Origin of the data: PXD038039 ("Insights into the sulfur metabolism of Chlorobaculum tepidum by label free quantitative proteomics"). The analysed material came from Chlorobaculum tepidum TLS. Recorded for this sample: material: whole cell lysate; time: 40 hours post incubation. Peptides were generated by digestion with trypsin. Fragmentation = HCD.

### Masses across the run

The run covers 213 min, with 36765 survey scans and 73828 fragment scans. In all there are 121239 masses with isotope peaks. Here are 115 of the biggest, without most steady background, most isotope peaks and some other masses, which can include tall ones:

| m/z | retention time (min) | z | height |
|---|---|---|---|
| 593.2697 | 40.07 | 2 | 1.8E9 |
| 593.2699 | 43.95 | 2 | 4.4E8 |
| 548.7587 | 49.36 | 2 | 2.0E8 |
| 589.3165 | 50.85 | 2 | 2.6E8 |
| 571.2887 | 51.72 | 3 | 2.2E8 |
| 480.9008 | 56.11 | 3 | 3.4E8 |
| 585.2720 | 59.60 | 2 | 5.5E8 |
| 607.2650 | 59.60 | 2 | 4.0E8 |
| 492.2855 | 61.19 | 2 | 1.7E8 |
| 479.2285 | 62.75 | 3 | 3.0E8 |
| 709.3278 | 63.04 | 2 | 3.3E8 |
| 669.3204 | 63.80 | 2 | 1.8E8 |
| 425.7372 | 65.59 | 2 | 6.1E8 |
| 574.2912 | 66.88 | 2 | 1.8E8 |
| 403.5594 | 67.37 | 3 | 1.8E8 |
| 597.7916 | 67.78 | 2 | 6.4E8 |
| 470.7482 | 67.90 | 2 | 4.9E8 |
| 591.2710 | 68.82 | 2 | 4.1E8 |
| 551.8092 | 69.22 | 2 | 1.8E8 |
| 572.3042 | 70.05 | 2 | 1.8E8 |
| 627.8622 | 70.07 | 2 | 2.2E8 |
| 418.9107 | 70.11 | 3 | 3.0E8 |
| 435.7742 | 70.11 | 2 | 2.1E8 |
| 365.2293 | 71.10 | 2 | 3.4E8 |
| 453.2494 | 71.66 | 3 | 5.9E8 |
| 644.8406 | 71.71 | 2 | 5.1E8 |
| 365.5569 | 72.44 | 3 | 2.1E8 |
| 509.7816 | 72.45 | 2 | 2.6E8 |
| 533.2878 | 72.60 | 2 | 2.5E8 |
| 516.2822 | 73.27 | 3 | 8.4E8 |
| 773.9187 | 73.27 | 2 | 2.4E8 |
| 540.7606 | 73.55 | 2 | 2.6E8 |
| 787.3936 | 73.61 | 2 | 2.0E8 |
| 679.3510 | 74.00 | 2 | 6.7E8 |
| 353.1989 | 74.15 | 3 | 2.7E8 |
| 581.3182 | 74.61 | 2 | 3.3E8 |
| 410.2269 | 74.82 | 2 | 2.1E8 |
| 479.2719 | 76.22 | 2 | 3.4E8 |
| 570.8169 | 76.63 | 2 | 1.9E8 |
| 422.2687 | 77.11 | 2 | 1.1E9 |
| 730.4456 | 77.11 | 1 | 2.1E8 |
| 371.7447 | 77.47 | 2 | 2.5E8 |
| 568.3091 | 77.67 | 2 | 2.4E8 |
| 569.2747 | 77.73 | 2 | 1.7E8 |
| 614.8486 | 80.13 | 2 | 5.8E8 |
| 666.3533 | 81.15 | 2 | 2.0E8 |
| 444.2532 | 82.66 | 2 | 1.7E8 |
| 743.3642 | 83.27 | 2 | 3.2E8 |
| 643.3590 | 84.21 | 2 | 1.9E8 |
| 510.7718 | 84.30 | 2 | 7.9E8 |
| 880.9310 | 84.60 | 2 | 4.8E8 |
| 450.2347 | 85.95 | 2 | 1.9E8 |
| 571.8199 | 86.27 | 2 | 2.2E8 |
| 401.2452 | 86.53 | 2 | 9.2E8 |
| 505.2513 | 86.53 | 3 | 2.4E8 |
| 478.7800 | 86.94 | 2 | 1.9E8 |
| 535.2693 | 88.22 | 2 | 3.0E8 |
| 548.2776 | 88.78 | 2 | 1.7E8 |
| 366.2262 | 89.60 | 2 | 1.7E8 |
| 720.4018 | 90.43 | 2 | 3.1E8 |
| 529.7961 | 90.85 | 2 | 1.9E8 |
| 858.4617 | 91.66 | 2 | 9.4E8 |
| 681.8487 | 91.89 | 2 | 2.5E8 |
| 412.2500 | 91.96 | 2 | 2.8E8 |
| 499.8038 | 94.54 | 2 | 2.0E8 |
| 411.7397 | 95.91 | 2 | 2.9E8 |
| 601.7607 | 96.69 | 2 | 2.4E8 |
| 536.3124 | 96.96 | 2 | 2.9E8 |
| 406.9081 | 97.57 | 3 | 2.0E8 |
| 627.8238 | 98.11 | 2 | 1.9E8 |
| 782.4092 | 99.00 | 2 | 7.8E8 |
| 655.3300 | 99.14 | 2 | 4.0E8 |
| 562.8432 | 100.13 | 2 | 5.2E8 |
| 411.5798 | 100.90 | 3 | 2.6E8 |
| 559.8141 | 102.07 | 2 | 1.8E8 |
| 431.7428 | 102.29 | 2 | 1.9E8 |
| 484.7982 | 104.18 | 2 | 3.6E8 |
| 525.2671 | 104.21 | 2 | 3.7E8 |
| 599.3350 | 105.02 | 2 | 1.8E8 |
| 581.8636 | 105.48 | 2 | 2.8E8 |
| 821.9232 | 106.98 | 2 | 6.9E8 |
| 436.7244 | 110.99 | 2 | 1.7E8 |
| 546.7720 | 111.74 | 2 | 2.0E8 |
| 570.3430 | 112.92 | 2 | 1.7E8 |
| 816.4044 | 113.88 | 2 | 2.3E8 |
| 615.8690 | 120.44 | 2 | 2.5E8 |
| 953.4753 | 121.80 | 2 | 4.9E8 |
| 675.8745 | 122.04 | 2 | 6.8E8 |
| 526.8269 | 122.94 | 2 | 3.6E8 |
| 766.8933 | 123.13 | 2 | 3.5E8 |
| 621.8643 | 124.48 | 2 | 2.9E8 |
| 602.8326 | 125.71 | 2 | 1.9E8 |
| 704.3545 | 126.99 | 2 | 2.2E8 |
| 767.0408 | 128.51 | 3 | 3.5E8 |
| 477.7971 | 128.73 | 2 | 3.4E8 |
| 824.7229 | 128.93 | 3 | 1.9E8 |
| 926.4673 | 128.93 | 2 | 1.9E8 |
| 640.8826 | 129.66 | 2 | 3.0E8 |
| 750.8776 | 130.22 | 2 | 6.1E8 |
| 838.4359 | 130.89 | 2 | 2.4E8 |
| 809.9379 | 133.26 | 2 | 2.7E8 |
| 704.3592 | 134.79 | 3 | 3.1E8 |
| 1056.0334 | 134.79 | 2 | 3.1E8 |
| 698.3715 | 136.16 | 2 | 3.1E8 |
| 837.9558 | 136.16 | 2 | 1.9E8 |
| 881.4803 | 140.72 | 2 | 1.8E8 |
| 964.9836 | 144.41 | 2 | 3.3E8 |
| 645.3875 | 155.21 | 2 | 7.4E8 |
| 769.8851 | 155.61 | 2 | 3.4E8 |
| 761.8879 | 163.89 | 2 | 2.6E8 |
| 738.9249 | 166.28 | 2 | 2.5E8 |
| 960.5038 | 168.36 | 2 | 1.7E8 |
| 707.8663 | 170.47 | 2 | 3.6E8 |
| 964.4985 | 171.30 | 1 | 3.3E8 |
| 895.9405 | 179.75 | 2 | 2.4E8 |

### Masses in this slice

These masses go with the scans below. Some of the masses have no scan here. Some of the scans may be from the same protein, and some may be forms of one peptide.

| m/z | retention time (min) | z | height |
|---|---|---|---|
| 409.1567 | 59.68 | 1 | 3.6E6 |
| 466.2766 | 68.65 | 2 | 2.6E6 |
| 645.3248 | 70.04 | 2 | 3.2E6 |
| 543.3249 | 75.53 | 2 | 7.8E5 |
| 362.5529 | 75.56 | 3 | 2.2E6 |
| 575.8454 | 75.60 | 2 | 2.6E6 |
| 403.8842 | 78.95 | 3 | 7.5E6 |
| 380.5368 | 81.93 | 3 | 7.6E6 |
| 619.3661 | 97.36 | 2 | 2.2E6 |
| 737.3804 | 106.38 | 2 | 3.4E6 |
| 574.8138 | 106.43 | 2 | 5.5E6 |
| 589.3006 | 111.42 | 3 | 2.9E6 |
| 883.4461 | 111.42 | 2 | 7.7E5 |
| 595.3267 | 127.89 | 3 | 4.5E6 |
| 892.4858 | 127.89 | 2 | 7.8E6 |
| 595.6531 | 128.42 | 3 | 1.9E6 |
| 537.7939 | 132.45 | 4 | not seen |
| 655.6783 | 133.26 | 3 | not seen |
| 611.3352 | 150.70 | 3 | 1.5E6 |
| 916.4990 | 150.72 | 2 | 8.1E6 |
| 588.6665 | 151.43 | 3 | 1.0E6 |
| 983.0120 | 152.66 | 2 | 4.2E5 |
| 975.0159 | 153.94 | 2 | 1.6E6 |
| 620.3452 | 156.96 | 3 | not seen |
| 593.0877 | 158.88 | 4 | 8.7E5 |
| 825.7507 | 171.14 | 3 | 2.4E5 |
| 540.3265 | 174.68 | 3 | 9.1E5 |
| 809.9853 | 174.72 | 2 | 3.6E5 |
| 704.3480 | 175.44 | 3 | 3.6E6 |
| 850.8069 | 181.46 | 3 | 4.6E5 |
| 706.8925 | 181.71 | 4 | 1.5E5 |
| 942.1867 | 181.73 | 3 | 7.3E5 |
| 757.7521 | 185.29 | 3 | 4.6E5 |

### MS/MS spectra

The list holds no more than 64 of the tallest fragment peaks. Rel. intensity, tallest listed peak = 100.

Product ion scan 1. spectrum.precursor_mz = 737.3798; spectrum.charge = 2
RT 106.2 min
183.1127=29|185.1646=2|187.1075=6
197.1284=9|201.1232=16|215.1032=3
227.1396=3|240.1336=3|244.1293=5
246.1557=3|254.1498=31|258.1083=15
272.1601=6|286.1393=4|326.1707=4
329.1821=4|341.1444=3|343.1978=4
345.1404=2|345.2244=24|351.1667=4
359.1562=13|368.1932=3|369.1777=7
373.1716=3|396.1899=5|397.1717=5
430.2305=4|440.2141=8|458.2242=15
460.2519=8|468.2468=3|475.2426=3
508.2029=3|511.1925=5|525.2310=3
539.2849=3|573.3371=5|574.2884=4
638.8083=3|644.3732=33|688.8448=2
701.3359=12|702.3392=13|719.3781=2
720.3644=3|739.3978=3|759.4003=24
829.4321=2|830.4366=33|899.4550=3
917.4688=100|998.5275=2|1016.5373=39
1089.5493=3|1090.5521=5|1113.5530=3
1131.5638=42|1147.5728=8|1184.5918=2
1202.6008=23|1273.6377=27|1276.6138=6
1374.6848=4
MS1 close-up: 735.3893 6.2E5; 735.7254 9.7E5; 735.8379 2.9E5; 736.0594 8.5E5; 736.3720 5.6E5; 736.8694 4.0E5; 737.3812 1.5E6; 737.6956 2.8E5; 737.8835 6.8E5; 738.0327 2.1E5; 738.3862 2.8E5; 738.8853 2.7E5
Candidate peptides:
  VTAADVSADALDVAR	secure
From: Release factor glutamine methyltransferase (prmC, Q8KCD5)
Ion assignments: 183.11 (b2-H2O), 187.11 (internal VS), 201.12 (b2), 215.10 (internal DV), 244.13 (internal TAA), 246.16 (y2), 254.15 (b3-H2O), 258.11 (internal AAD), 272.16 (b3), 286.14 (internal ADV), 343.20 (b4), 345.14 (internal SADA), 345.22 (y3), 359.16 (internal TAAD), 373.17 (internal ADVS), 430.23 (a5), 440.21 (b5-H2O), 458.22 (b5), 460.25 (y4), 539.28 (b6-H2O), 573.34 (y5), 644.37 (y6), 759.40 (y7), 830.44 (y8), 899.46 (y9-H2O), 917.47 (y9), 998.53 (y10-H2O), 1016.54 (y10), 1113.55 (y11-H2O), 1131.56 (y11), 1184.59 (y12-H2O), 1202.60 (y12), 1273.64 (y13), 1374.68 (y14)

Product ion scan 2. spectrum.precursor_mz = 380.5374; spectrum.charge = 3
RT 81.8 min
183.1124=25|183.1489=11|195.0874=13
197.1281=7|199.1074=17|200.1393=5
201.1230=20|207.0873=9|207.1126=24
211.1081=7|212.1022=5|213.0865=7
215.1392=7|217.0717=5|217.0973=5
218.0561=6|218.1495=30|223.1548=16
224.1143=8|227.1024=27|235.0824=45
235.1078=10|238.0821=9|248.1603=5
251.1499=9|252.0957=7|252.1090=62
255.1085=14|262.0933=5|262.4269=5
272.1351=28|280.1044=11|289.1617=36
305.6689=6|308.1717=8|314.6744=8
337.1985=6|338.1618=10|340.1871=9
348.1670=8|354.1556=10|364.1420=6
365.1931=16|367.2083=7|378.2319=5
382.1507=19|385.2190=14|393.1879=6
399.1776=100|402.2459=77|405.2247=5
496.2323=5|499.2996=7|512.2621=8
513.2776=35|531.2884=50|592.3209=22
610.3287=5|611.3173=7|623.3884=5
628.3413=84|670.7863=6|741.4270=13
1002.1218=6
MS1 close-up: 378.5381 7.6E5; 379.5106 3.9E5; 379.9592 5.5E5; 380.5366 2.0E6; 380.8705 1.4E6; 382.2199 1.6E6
Candidate peptides:
  FNHIPELNR	secure
From: UDP-N-acetylglucosamine 1-carboxyvinyltransferase (murA, Q8KEX7)
Ion assignments: 199.11 (internal PE-CO), 223.15 (internal HI-CO), 224.11 (internal NH-CO), 227.10 (internal PE), 251.15 (internal HI), 252.11 (internal NH), 272.14 (y2-NH3), 289.16 (y2), 305.67 (y5-H2O++), 314.67 (y5++), 340.19 (internal IPE), 365.19 (internal NHI), 382.15 (b3-NH3), 385.22 (y3-NH3), 399.18 (b3), 402.25 (y3), 512.26 (b4), 513.28 (y4-H2O), 531.29 (y4), 610.33 (y5-H2O), 611.32 (y5-NH3), 628.34 (y5), 741.43 (y6)

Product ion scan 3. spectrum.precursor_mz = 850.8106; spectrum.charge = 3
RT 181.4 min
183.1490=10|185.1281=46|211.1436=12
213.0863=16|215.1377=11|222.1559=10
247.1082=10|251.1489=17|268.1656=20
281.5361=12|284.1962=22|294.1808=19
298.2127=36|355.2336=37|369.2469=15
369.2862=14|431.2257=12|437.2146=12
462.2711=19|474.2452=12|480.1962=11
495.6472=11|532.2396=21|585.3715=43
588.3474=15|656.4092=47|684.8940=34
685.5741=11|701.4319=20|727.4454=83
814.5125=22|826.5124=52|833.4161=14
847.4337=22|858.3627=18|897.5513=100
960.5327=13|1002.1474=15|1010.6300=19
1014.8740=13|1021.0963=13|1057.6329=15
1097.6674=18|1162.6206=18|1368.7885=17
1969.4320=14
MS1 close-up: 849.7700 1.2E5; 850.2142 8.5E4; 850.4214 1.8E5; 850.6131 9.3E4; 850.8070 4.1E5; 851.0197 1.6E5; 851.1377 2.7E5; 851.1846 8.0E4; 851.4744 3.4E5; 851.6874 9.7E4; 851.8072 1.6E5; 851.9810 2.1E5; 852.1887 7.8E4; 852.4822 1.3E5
Candidate peptides:
  LALVAPTGFEYYQSIAVAAPSLLR	probable
From: Release factor glutamine methyltransferase (prmC, Q8KCD5)
Ion assignments: 185.13 (b2), 268.17 (internal VAP), 284.20 (internal ALV), 298.21 (b3), 355.23 (internal ALVA), 532.24 (internal PTGFE), 585.37 (y5), 656.41 (y6), 727.45 (y7), 826.51 (y8), 897.55 (y9), 1010.63 (y10), 1097.67 (y11), 1162.62 (b11)

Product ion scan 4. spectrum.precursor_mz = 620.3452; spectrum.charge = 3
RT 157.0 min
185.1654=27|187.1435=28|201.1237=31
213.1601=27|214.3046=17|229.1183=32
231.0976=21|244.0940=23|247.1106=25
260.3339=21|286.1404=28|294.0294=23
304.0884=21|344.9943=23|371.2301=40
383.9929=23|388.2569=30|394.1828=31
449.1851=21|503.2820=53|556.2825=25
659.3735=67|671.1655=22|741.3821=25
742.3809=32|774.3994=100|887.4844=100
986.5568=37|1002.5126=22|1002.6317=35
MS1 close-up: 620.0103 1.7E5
Candidate peptides:
  IDGIGTTTLVIDGVDQLK selected as M+1	probable
From: UDP-N-acetylglucosamine 1-carboxyvinyltransferase (murA, Q8KEX7)
Ion assignments: 185.17 (internal LV-CO), 201.12 (a2), 213.16 (internal LV), 229.12 (b2), 244.09 (internal DQ), 286.14 (b3), 371.23 (y3-NH3), 388.26 (y3), 503.28 (y4), 659.37 (y6), 741.38 (b8-H2O), 742.38 (b8-H2O M+1), 774.40 (y7), 887.48 (y8), 986.56 (y9)

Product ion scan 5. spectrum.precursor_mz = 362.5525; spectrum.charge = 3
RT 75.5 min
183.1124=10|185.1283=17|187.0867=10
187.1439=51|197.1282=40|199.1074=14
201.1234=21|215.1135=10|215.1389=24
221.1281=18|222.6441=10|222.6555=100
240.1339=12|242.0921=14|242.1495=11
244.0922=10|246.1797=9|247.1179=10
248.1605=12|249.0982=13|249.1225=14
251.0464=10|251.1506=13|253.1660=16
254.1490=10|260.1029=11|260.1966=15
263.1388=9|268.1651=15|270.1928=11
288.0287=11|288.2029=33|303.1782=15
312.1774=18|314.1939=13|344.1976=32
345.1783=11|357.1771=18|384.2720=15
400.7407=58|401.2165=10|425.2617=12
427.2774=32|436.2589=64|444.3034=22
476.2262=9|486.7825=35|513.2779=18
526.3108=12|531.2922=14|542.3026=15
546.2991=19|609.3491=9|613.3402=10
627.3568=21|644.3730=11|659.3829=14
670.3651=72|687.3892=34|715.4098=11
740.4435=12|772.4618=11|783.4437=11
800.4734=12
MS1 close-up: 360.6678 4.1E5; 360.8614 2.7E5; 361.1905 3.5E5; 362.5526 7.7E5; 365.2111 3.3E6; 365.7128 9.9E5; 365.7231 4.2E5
Candidate peptides:
  LTALGADIRR	secure
From: UDP-N-acetylglucosamine 1-carboxyvinyltransferase (murA, Q8KEX7)
Ion assignments: 185.13 (internal AL), 187.14 (a2), 197.13 (b2-H2O), 215.14 (b2), 222.66 (y3++), 242.15 (internal ALG), 244.09 (internal GAD), 268.17 (b3-H2O), 270.19 (internal IR), 314.19 (y2-NH3), 344.20 (y6++), 357.18 (internal LGAD), 400.74 (y7++), 427.28 (y3-NH3), 436.26 (y8++), 444.30 (y3), 486.78 (y9++), 542.30 (y4-NH3), 613.34 (y5-NH3), 670.37 (y6-NH3), 687.39 (y6), 783.44 (y7-NH3), 800.47 (y7)

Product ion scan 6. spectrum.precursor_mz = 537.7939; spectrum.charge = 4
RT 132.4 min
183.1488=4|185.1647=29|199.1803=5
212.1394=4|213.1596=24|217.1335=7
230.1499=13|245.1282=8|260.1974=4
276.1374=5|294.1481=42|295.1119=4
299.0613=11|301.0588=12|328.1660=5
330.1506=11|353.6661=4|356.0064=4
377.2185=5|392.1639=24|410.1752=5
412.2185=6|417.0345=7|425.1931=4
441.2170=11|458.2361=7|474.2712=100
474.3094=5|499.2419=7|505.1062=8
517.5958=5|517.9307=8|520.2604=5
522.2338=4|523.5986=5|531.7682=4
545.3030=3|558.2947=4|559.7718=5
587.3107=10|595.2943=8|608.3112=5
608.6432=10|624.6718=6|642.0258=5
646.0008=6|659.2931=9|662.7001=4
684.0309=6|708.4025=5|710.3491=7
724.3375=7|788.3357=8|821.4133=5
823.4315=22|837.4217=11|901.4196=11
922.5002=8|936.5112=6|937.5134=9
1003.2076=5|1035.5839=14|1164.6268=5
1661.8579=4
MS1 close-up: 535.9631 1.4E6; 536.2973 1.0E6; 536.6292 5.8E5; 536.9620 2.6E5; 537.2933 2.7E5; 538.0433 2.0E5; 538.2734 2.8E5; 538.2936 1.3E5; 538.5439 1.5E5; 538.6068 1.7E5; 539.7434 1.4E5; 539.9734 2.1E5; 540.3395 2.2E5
Candidate peptides:
  VLIPRPETELVLEHAM(ox)ER	probable
From: Release factor glutamine methyltransferase (prmC, Q8KCD5)
Ion assignments: 185.16 (a2), 213.16 (b2), 330.15 (y5++), 458.24 (y4-CH4SO), 522.23 (y4), 595.29 (y5-CH4SO), 608.31 (y15+++), 608.64 (y15+++ M+1), 646.00 (y16+++), 659.29 (y5), 724.34 (y6-CH4SO), 788.34 (y6), 837.42 (y7-CH4SO), 901.42 (y7), 1035.58 (b9), 1661.86 (y14-CH4SO)

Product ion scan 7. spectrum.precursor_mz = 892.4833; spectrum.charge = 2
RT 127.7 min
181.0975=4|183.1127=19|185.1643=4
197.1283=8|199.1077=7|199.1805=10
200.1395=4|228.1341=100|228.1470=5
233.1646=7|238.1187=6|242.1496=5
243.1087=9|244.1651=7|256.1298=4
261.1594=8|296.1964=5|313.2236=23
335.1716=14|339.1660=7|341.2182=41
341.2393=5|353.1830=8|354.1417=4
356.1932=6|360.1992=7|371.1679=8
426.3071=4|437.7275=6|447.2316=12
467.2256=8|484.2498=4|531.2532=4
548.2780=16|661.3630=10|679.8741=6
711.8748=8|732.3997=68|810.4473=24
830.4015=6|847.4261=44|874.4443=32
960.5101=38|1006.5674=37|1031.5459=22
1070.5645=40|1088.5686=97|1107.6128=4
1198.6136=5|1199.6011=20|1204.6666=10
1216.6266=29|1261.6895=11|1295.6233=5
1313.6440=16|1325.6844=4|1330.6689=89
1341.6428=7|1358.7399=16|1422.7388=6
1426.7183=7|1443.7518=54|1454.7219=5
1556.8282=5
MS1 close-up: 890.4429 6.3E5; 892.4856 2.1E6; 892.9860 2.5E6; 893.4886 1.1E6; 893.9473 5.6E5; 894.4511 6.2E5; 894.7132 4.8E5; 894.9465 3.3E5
Candidate peptides:
  GAVIINQGAIDALTSGQR	secure
From: Glutamate 5-kinase (proB, Q8KCG4)
Ion assignments: 200.14 (a3), 228.13 (b3), 242.15 (internal GAI), 243.11 (internal NQ), 313.22 (a4), 341.22 (b4), 356.19 (internal INQ), 360.20 (y3), 371.17 (internal NQGA), 447.23 (y4), 531.25 (y5-NH3), 548.28 (y5), 661.36 (y6), 732.40 (y7), 830.40 (y8-NH3), 847.43 (y8), 960.51 (y9), 1031.55 (y10), 1070.56 (y11-H2O), 1088.57 (y11), 1198.61 (y12-H2O), 1199.60 (y12-NH3), 1216.63 (y12), 1313.64 (y13-NH3), 1330.67 (y13), 1426.72 (y14-NH3), 1443.75 (y14), 1556.83 (y15)

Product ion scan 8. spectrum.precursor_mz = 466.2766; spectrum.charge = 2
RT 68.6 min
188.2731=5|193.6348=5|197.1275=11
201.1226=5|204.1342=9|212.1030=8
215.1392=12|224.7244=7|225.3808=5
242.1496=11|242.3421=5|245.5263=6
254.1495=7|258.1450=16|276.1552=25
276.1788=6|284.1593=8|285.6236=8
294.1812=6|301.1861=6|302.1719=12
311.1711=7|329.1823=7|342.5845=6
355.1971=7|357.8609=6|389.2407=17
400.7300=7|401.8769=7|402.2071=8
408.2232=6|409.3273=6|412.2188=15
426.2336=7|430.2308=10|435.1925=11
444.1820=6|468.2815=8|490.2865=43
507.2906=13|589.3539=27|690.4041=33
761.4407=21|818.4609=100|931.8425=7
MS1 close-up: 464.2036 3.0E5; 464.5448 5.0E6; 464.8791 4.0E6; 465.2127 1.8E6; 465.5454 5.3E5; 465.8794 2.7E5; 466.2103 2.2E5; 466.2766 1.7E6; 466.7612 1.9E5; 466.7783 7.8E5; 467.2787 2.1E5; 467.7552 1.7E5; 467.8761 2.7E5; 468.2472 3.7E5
Candidate peptides:
  LGATVTIEK	secure
From: UDP-N-acetylglucosamine 1-carboxyvinyltransferase (murA, Q8KEX7)
Ion assignments: 197.13 (internal TI-H2O), 201.12 (internal TV), 215.14 (internal TI), 242.15 (b3), 258.15 (y2-H2O), 276.16 (y2), 284.16 (internal TVT-H2O), 302.17 (internal TVT), 329.18 (internal GATV), 389.24 (y3), 400.73 (y8-H2O++), 490.29 (y4), 589.35 (y5), 690.40 (y6), 761.44 (y7), 818.46 (y8)

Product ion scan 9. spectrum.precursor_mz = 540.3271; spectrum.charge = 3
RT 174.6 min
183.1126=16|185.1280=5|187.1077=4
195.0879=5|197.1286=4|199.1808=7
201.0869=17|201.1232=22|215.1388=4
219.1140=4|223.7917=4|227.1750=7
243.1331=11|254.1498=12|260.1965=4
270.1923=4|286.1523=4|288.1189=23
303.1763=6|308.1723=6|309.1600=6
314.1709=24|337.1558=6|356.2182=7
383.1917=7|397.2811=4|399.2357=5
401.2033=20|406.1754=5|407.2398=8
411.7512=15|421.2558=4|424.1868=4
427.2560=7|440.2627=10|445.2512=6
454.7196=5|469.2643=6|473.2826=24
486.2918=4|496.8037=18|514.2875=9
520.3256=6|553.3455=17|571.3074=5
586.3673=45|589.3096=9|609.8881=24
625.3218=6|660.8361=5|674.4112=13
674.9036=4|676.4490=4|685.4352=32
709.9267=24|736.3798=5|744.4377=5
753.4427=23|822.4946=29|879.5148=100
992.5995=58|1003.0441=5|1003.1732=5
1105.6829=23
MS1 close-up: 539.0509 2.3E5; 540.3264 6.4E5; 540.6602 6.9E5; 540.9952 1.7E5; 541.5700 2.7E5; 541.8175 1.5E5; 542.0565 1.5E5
Candidate peptides:
  LSAELLLGHVLGLQR	secure
From: Release factor glutamine methyltransferase (prmC, Q8KCD5)
Ion assignments: 183.11 (b2-H2O), 195.09 (internal GH), 199.18 (internal LL-CO), 201.09 (internal AE), 201.12 (b2), 215.14 (internal EL-CO), 227.18 (internal LL), 243.13 (internal EL), 254.15 (b3-H2O), 286.15 (y2-NH3), 288.12 (internal SAE), 303.18 (y2), 308.17 (internal LGH), 314.17 (internal AEL), 356.22 (internal ELL), 383.19 (b4-H2O), 397.28 (internal LLLG), 399.24 (y3-NH3), 401.20 (b4), 407.24 (internal LGHV), 411.75 (y7++), 421.26 (internal LLGH), 427.26 (internal AELL), 440.26 (y8++), 473.28 (y4), 486.29 (a5), 496.80 (y9++), 514.29 (b5), 553.35 (y10++), 586.37 (y5), 609.89 (y11++), 674.41 (y12++), 685.44 (y6), 709.93 (y13++), 744.44 (y14-H2O++), 753.44 (y14++), 822.49 (y7), 879.51 (y8), 992.60 (y9), 1105.68 (y10)

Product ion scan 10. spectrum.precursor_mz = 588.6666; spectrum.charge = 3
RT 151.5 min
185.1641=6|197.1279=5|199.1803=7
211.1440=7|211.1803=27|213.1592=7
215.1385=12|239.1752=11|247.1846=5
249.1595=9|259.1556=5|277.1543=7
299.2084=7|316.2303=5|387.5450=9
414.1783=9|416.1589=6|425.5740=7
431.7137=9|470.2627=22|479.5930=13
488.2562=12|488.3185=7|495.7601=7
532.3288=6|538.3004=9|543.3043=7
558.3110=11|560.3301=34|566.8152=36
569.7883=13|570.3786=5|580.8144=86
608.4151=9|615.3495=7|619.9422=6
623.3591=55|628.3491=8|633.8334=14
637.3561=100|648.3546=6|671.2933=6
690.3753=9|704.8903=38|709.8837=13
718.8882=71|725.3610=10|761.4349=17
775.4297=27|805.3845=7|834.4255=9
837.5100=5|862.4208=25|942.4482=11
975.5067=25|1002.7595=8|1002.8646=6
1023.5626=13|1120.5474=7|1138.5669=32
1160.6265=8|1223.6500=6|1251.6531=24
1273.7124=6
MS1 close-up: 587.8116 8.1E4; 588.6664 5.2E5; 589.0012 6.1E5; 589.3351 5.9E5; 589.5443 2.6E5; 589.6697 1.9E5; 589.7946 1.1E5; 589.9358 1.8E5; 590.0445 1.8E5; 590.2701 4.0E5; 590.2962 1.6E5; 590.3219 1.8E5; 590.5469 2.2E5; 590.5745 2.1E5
Candidate peptides:
  GLKPVIHYDHLYLVP	secure
From: Glutamate 5-kinase (proB, Q8KCG4)
Ion assignments: 185.16 (internal VI-CO), 197.13 (y2-H2O), 213.16 (internal VI), 215.14 (y2), 249.16 (internal LY-CO), 277.15 (internal LY), 299.21 (b3), 416.16 (internal HYD), 569.79 (y9-H2O++), 580.81 (b10++), 608.42 (b6), 628.35 (b11-H2O++), 637.36 (b11++), 709.88 (b12-H2O++), 718.89 (b12++), 725.36 (internal PVIHYD), 775.43 (b13++), 1023.56 (b9), 1138.57 (y9-H2O), 1160.63 (b10), 1251.65 (y10-H2O), 1273.71 (b11)

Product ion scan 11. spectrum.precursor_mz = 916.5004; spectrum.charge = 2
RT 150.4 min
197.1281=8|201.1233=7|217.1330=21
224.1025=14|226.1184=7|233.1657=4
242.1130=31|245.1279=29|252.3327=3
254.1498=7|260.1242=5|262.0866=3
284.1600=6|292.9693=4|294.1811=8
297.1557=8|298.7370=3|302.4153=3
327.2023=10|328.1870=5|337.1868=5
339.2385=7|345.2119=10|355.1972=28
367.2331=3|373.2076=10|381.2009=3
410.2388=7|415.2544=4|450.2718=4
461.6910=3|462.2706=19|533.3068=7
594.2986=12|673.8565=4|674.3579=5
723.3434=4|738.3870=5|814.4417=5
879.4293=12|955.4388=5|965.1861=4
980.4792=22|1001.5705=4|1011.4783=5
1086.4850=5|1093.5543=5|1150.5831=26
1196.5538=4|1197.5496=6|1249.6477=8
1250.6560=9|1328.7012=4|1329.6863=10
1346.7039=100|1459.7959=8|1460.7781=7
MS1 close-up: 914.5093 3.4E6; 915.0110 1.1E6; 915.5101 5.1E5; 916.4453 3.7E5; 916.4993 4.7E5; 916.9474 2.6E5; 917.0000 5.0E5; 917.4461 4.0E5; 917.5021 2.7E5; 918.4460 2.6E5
Candidate peptides:
  ATSLLPVGITGVEGSFQR	secure
From: Glutamate 5-kinase (proB, Q8KCG4)
Ion assignments: 197.13 (internal PV), 201.12 (internal SL), 242.11 (b3-H2O), 254.15 (internal PVG), 260.12 (b3), 345.21 (a4), 355.20 (b4-H2O), 367.23 (internal LPVG), 373.21 (b4), 415.25 (internal TSLL), 594.30 (y5), 673.86 (y13++), 674.36 (y13++ M+1), 723.34 (y6), 879.43 (y8), 980.48 (y9), 1093.55 (y10), 1150.58 (y11), 1249.65 (y12), 1250.66 (y12 M+1), 1328.70 (y13-H2O), 1329.69 (y13-NH3), 1346.70 (y13), 1459.80 (y14)

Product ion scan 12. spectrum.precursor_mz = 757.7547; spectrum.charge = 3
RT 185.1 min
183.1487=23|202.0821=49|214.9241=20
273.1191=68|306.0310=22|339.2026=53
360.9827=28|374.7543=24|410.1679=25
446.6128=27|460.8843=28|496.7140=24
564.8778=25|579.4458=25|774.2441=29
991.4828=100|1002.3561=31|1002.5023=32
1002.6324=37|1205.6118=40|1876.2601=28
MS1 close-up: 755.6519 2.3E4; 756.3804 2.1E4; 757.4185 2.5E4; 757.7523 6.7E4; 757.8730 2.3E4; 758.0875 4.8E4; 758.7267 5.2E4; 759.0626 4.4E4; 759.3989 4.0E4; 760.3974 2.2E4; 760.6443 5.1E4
Candidate peptides:
  NSALPIIAATLLTPDGTFAIDR selected as M+1	uncertain
From: UDP-N-acetylglucosamine 1-carboxyvinyltransferase (murA, Q8KEX7), if the peptide is right
Ion assignments: 202.08 (b2), 273.12 (b3), 991.48 (y9), 1205.61 (y11)

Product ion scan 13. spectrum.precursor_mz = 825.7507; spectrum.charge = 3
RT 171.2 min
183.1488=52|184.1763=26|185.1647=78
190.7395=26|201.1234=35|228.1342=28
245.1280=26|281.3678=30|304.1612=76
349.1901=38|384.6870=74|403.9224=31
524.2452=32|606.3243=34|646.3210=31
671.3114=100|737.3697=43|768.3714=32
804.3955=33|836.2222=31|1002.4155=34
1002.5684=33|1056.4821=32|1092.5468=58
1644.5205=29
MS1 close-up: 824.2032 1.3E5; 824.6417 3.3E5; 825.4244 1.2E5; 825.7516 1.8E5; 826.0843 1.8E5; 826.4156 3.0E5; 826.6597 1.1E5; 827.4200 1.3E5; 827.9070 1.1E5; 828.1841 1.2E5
Candidate peptides:
  GTHIDFPISSVGATGNALMASVMAK	probable
From: UDP-N-acetylglucosamine 1-carboxyvinyltransferase (murA, Q8KEX7)
Ion assignments: 201.12 (y2-NH3), 228.13 (internal VGA), 245.13 (internal FP), 349.19 (y3), 384.69 (b7++), 524.25 (b5), 606.32 (y6), 671.31 (b6), 737.37 (y7), 768.37 (b7), 804.40 (b17-H2O++), 1092.55 (y11)

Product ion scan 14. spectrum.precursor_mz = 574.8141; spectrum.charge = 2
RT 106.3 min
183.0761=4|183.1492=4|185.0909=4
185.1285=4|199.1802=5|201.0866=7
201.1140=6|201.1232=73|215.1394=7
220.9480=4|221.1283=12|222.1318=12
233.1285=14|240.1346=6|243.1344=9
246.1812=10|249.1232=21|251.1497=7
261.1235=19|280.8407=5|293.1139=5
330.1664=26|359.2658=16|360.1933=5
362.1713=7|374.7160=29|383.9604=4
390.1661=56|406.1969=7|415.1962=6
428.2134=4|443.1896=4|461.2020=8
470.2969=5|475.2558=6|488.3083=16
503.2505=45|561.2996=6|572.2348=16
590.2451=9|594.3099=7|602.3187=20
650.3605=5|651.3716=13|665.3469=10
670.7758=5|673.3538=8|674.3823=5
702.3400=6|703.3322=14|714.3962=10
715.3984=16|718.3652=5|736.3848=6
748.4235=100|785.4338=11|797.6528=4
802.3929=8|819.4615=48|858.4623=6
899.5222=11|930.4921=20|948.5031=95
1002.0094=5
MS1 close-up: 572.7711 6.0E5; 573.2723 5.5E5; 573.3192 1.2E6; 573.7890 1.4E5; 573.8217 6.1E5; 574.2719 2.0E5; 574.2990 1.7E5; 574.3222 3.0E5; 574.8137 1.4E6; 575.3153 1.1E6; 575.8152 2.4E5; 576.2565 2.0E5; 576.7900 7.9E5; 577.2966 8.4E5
Candidate peptides:
  SIEAPYELVK	secure
From: UDP-N-acetylglucosamine 1-carboxyvinyltransferase (murA, Q8KEX7)
Ion assignments: 183.08 (internal EA-H2O), 201.09 (internal EA), 201.12 (b2), 215.14 (internal IE-CO), 233.13 (internal PY-CO), 243.13 (internal IE), 246.18 (y2), 261.12 (internal PY), 293.11 (internal YE), 330.17 (b3), 359.27 (y3), 374.72 (y6++), 390.17 (internal PYE), 406.20 (internal YEL), 461.20 (internal EAPY), 470.30 (y4-H2O), 488.31 (y4), 503.25 (internal PYEL), 602.32 (internal PYELV), 651.37 (y5), 748.42 (y6), 819.46 (y7), 930.49 (y8-H2O), 948.50 (y8)

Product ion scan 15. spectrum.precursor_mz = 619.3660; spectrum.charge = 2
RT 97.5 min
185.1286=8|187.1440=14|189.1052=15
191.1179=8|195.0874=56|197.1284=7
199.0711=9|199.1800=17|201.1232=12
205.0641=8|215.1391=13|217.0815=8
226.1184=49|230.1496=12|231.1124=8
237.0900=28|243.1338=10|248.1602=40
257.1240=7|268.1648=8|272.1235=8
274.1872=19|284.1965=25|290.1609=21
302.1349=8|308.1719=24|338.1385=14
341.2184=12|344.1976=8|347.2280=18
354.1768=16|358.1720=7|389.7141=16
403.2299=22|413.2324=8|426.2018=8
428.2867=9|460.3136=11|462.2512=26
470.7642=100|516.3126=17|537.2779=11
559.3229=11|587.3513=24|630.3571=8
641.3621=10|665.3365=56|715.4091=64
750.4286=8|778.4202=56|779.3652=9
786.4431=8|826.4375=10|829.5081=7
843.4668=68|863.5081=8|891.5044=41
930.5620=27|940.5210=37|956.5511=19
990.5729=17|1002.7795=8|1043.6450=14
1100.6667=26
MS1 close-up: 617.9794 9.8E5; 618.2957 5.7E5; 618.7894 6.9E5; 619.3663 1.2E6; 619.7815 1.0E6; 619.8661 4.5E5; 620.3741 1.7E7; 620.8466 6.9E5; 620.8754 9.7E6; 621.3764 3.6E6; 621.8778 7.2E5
Candidate peptides:
  HGITGAQLLVTK	secure
From: Glutamate 5-kinase (proB, Q8KCG4)
Ion assignments: 195.09 (b2), 230.15 (y2-H2O), 248.16 (y2), 257.12 (internal GAQ), 290.16 (b3-H2O), 308.17 (b3), 347.23 (y3), 358.17 (internal TGAQ), 389.71 (b8++), 460.31 (y4), 537.28 (b6), 665.34 (b7), 750.43 (a8), 778.42 (b8), 829.51 (y8), 863.51 (a9), 891.50 (b9), 930.56 (y9), 990.57 (b10), 1043.65 (y10), 1100.67 (y11)

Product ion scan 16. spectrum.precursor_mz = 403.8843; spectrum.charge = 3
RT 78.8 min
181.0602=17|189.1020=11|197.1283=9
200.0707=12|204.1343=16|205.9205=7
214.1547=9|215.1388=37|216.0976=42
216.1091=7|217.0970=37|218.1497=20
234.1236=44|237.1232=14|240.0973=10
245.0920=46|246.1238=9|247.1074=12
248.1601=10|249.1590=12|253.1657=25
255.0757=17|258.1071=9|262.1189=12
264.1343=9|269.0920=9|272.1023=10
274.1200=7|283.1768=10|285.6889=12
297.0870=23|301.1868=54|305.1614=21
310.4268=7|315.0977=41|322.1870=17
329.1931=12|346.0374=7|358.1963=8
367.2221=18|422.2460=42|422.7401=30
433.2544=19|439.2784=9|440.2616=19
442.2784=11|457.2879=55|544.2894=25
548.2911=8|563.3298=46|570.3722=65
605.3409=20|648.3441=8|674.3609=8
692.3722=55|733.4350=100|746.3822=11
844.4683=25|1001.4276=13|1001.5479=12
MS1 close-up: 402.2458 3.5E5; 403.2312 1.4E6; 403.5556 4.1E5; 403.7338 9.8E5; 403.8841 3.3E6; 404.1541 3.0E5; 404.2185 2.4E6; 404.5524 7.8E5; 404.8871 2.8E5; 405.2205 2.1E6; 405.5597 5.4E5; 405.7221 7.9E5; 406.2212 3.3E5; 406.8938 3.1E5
Candidate peptides:
  NFSQYIRPGK	secure
From: Glutamate 5-kinase (proB, Q8KCG4)
Ion assignments: 204.13 (y2), 234.12 (a2), 245.09 (b2-NH3), 262.12 (b2), 283.18 (y3-H2O), 285.69 (y5++), 301.19 (y3), 367.22 (y6++), 422.74 (y7-NH3++), 433.25 (internal YIR), 439.28 (y4-H2O), 440.26 (y4-NH3), 457.29 (y4), 570.37 (y5), 733.44 (y6), 844.47 (y7-NH3)

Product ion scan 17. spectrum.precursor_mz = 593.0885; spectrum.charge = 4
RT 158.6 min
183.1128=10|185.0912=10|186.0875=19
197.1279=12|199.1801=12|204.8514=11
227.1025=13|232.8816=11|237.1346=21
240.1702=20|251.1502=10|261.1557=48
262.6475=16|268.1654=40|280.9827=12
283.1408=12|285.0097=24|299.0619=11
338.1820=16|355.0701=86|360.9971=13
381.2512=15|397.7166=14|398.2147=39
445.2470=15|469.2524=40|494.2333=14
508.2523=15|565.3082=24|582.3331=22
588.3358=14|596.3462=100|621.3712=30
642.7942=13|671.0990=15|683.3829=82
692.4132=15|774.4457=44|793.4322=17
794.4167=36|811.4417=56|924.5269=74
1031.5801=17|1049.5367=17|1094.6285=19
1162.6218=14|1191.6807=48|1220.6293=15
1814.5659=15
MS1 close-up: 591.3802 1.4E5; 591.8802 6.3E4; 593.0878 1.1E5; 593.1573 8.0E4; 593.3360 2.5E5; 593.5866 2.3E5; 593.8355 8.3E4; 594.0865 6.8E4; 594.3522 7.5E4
Candidate peptides:
  LGITVHIANGTTPGILQTIAHGGK	probable
From: Glutamate 5-kinase (proB, Q8KCG4)
Ion assignments: 186.09 (internal AN), 237.13 (internal VH), 251.15 (internal HI), 261.16 (y3), 268.17 (internal PGI), 338.18 (internal TVH), 381.25 (internal PGIL), 398.21 (y4), 469.25 (y5), 565.31 (y6-NH3), 582.33 (y6), 596.35 (y12++), 621.37 (b6), 683.38 (y7), 793.43 (y8-H2O), 794.42 (y8-NH3), 811.44 (y8), 924.53 (y9), 1094.63 (y11), 1191.68 (y12)

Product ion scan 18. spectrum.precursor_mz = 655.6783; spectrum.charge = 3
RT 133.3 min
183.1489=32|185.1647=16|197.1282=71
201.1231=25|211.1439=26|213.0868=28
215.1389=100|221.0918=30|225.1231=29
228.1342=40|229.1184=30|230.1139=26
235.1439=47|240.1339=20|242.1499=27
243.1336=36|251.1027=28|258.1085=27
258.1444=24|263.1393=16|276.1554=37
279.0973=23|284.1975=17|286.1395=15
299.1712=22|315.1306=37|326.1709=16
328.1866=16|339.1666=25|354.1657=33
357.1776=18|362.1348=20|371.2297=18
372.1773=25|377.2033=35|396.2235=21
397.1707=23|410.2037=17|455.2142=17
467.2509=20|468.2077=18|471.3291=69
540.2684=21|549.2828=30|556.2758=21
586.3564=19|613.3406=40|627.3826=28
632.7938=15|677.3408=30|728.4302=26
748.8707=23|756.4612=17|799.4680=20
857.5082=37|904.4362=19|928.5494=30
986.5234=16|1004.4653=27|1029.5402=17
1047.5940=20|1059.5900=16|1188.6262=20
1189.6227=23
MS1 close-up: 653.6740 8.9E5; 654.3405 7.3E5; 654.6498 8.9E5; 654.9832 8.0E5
Candidate peptides:
  TQGIIYPVM(ox)M(ox)ATPELIR	probable
From: Thiol:disulfide interchange protein, thioredoxin family protein (CT2233, Q8KAD0)
Ion assignments: 213.09 (b2-NH3), 230.11 (b2), 627.38 (y5), 728.43 (y6), 799.47 (y7), 1029.54 (y9-CH4SO)
Another precursor seems to contribute: YGVEVVQEMATGIDPVKK/3 at m/z 655.01, with 221.09 (b2), 471.33 (y4), 586.36 (y5), 756.46 (y7), 857.51 (y8), 904.44 (b8), 928.55 (y9), 1059.59 (y10), 1188.63 (y11)

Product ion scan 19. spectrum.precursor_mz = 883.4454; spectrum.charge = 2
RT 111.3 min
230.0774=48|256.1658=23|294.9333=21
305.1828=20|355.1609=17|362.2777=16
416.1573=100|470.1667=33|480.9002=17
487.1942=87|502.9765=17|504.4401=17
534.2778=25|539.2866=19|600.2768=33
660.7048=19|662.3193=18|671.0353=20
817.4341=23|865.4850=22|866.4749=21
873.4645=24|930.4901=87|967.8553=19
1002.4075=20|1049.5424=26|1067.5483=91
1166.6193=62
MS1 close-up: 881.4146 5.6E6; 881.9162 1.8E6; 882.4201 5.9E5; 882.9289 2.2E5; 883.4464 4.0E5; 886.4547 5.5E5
Candidate peptides:
  DNWALVHGPQELTGTK	secure
From: UDP-N-acetylglucosamine 1-carboxyvinyltransferase (murA, Q8KEX7)
Ion assignments: 230.08 (b2), 305.18 (y3), 355.16 (internal PQE), 416.16 (b3), 470.17 (b4-NH3), 487.19 (b4), 534.28 (y10++), 600.28 (b5), 873.46 (y8), 930.49 (y9), 1049.54 (y10-H2O), 1067.55 (y10), 1166.62 (y11)

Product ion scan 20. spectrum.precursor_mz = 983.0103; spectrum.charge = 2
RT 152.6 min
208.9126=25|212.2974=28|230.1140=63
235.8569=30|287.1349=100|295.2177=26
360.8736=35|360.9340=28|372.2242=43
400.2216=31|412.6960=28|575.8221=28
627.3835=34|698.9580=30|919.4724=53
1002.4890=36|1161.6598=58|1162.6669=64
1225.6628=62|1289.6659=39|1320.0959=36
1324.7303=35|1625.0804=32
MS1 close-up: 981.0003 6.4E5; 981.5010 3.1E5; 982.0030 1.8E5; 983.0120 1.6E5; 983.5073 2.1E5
Candidate peptides:
  TQGIIYPVM(ox)M(ox)ATPELIR	probable
From: Thiol:disulfide interchange protein, thioredoxin family protein (CT2233, Q8KAD0)
Ion assignments: 230.11 (b2), 287.13 (b3), 372.22 (a4), 400.22 (b4), 627.38 (y5), 1002.49 (b9-NH3), 1225.66 (y11-CH4SO), 1289.67 (y11)

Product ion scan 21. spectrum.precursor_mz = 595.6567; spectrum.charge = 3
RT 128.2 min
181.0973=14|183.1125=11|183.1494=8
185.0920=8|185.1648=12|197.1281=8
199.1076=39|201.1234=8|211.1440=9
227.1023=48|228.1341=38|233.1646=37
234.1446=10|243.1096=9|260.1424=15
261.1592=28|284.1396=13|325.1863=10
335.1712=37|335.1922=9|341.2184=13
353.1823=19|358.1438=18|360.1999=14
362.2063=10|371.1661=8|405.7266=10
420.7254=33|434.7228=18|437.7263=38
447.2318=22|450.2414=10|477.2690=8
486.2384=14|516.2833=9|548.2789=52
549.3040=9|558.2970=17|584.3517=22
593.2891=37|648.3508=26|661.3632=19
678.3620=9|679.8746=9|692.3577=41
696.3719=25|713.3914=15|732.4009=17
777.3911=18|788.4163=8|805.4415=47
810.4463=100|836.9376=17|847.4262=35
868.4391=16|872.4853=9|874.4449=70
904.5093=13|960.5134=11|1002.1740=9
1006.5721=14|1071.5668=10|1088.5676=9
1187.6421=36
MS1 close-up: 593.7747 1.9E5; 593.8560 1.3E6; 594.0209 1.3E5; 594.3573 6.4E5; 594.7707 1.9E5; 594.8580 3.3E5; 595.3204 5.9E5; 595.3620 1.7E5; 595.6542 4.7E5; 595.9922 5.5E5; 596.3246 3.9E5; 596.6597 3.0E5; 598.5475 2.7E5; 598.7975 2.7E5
Relative to scan 7, the neutral mass is about 1.00 Da heavier. The peaks in common include that scan's y3, y4, y5, y6, y7, y8, y9 and y11.
Candidate peptides:
  GAVIIN(deam)QGAIDALTSGQR	uncertain
  GAVIINQ(deam)GAIDALTSGQR	outside chance
  GAVIINQGAIDALTSGQR selected as M+1	outside chance
From: Glutamate 5-kinase (proB, Q8KCG4)
Ion assignments (best match): 228.13 (b3), 341.22 (b4), 360.20 (y3), 447.23 (y4), 516.28 (y10++), 548.28 (y5), 661.36 (y6), 732.40 (y7), 847.43 (y8), 960.51 (y9), 1088.57 (y11)

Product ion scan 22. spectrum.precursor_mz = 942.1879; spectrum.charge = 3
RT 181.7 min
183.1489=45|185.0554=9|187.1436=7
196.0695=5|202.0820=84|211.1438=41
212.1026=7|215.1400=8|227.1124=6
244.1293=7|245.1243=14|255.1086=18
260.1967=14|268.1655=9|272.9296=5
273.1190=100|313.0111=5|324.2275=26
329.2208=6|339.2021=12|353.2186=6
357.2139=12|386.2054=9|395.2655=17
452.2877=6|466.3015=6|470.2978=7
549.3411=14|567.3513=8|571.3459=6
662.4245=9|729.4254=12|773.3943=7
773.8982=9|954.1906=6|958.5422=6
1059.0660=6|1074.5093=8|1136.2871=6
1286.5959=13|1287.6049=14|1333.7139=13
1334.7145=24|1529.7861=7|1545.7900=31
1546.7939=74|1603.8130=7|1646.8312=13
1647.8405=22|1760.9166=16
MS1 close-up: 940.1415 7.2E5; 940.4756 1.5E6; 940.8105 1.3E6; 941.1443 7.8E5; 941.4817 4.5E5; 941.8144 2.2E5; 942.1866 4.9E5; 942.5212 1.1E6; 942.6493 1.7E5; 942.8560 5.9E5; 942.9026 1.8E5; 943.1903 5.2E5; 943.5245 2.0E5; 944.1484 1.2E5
Candidate peptides:
  NSALPIIAATLLTPDGTFAIDRTPDLK	probable
From: UDP-N-acetylglucosamine 1-carboxyvinyltransferase (murA, Q8KEX7)
Ion assignments: 183.15 (internal LP-CO), 185.06 (b2-NH3), 187.14 (internal TL-CO), 202.08 (b2), 211.14 (internal LP), 215.14 (internal TL), 244.13 (internal AAT), 245.12 (a3), 255.11 (b3-H2O), 260.20 (y2), 273.12 (b3), 324.23 (internal LPI), 357.21 (y3-H2O), 386.21 (b4), 395.27 (internal ALPI), 466.30 (internal PIIAA), 567.35 (internal PIIAAT), 729.43 (y6), 773.39 (y14++), 773.90 (y14++ M+1), 1333.71 (y12), 1545.79 (y14), 1646.83 (y15), 1647.84 (y15 M+1)

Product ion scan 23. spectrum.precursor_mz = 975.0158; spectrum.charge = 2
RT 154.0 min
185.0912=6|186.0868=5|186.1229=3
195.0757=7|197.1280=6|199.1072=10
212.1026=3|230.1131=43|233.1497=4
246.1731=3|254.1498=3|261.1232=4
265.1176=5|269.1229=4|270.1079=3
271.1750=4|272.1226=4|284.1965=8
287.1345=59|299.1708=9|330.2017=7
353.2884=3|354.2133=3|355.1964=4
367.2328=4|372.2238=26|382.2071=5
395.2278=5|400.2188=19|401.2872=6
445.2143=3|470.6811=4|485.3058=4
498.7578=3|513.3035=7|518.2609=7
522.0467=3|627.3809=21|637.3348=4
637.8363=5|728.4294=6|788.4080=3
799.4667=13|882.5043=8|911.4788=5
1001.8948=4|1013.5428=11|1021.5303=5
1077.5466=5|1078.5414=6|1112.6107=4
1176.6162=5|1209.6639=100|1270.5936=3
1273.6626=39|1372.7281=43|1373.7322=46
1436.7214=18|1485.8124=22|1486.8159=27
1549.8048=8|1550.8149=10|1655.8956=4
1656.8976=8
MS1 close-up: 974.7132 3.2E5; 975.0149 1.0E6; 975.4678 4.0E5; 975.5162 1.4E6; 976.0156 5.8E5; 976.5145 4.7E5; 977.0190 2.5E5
Relative to scan 20, the neutral mass is about 15.99 Da lighter. The peaks in common include that scan's b2, b3, b4 and y5. Moved by the same mass: scan 20's y11 to 1273.66.
Candidate peptides:
  TQGIIYPVMM(ox)ATPELIR	uncertain
  TQGIIYPVM(ox)MATPELIR	uncertain
From: Thiol:disulfide interchange protein, thioredoxin family protein (CT2233, Q8KAD0)
Ion assignments (best match): 212.10 (b2-H2O), 230.11 (b2), 269.12 (b3-H2O), 270.11 (b3-NH3), 271.18 (y2-NH3), 284.20 (internal GII), 287.13 (b3), 299.17 (internal QGI), 372.22 (a4), 382.21 (b4-H2O), 400.22 (b4), 401.29 (y3), 485.31 (a5), 513.30 (b5), 627.38 (y5), 637.33 (y11++), 637.84 (y11++ M+1), 728.43 (y6), 799.47 (y7), 882.50 (y8-CH4SO), 1013.54 (y9-CH4SO), 1077.55 (y9), 1078.54 (y9 M+1), 1112.61 (y10-CH4SO), 1176.62 (y10), 1209.66 (y11-CH4SO), 1273.66 (y11), 1372.73 (y12-CH4SO), 1373.73 (y12-CH4SO M+1), 1436.72 (y12), 1485.81 (y13-CH4SO), 1486.82 (y13-CH4SO M+1), 1549.80 (y13), 1550.81 (y13 M+1)

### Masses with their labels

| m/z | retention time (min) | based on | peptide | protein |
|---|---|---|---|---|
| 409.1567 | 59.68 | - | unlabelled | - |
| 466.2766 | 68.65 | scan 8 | LGATVTIEK | murA |
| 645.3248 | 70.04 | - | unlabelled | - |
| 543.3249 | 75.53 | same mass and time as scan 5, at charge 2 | LTALGADIRR | murA |
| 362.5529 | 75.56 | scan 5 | LTALGADIRR | murA |
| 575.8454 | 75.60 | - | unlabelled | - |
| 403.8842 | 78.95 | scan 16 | NFSQYIRPGK | proB |
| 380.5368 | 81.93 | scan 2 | FNHIPELNR | murA |
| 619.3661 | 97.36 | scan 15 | HGITGAQLLVTK | proB |
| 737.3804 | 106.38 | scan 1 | VTAADVSADALDVAR | prmC |
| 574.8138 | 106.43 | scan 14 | SIEAPYELVK | murA |
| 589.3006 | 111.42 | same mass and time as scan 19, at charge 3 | DNWALVHGPQELTGTK | murA |
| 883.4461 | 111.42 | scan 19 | DNWALVHGPQELTGTK | murA |
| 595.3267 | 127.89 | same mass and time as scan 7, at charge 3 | GAVIINQGAIDALTSGQR | proB |
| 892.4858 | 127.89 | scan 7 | GAVIINQGAIDALTSGQR | proB |
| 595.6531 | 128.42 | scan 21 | GAVIIN(deam)QGAIDALTSGQR (uncertain) | proB |
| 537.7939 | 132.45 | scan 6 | VLIPRPETELVLEHAM(ox)ER | prmC |
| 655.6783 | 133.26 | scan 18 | TQGIIYPVM(ox)M(ox)ATPELIR | Thiol:disulfide interchange protein, thioredoxin family protein (Q8KAD0) |
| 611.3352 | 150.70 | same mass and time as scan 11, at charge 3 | ATSLLPVGITGVEGSFQR | proB |
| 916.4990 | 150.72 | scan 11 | ATSLLPVGITGVEGSFQR | proB |
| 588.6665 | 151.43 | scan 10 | GLKPVIHYDHLYLVP | proB |
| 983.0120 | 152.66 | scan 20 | TQGIIYPVM(ox)M(ox)ATPELIR | Thiol:disulfide interchange protein, thioredoxin family protein (Q8KAD0) |
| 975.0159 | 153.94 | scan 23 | TQGIIYPVMM(ox)ATPELIR (site uncertain) | Thiol:disulfide interchange protein, thioredoxin family protein (Q8KAD0) |
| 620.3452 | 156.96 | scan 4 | IDGIGTTTLVIDGVDQLK selected as M+1 | murA |
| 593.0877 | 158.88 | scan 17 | LGITVHIANGTTPGILQTIAHGGK | proB |
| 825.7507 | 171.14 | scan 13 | GTHIDFPISSVGATGNALMASVMAK | murA |
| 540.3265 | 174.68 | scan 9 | LSAELLLGHVLGLQR | prmC |
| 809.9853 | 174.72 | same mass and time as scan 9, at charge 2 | LSAELLLGHVLGLQR | prmC |
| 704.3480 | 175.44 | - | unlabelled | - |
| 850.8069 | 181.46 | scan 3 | LALVAPTGFEYYQSIAVAAPSLLR | prmC |
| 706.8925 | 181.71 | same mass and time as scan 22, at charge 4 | NSALPIIAATLLTPDGTFAIDRTPDLK | murA |
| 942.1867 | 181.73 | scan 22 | NSALPIIAATLLTPDGTFAIDRTPDLK | murA |
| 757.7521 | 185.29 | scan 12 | NSALPIIAATLLTPDGTFAIDR selected as M+1 (uncertain) | murA, if the peptide is right |

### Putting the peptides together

- Scans 1, 3, 6 and 9: 4 peptides of Release factor glutamine methyltransferase (prmC, Q8KCD5). These scans cover residues 30-44, 96-113, 150-164 and 225-248 of its 294 residues.
- Scans 2, 4, 5, 8, 13, 14, 19 and 22: 8 peptides of UDP-N-acetylglucosamine 1-carboxyvinyltransferase (murA, Q8KEX7). These scans cover residues 23-49, 81-90, 134-142, 156-180, 208-225, 334-342, 351-366 and 408-417 of its 424 residues. Scan 12 may belong here too.
- Scans 7, 10, 11, 15, 16, 17 and 21: 6 peptides of Glutamate 5-kinase (proB, Q8KCG4). These scans cover residues 98-109, 198-207, 228-251, 278-313 and 347-361 of its 361 residues.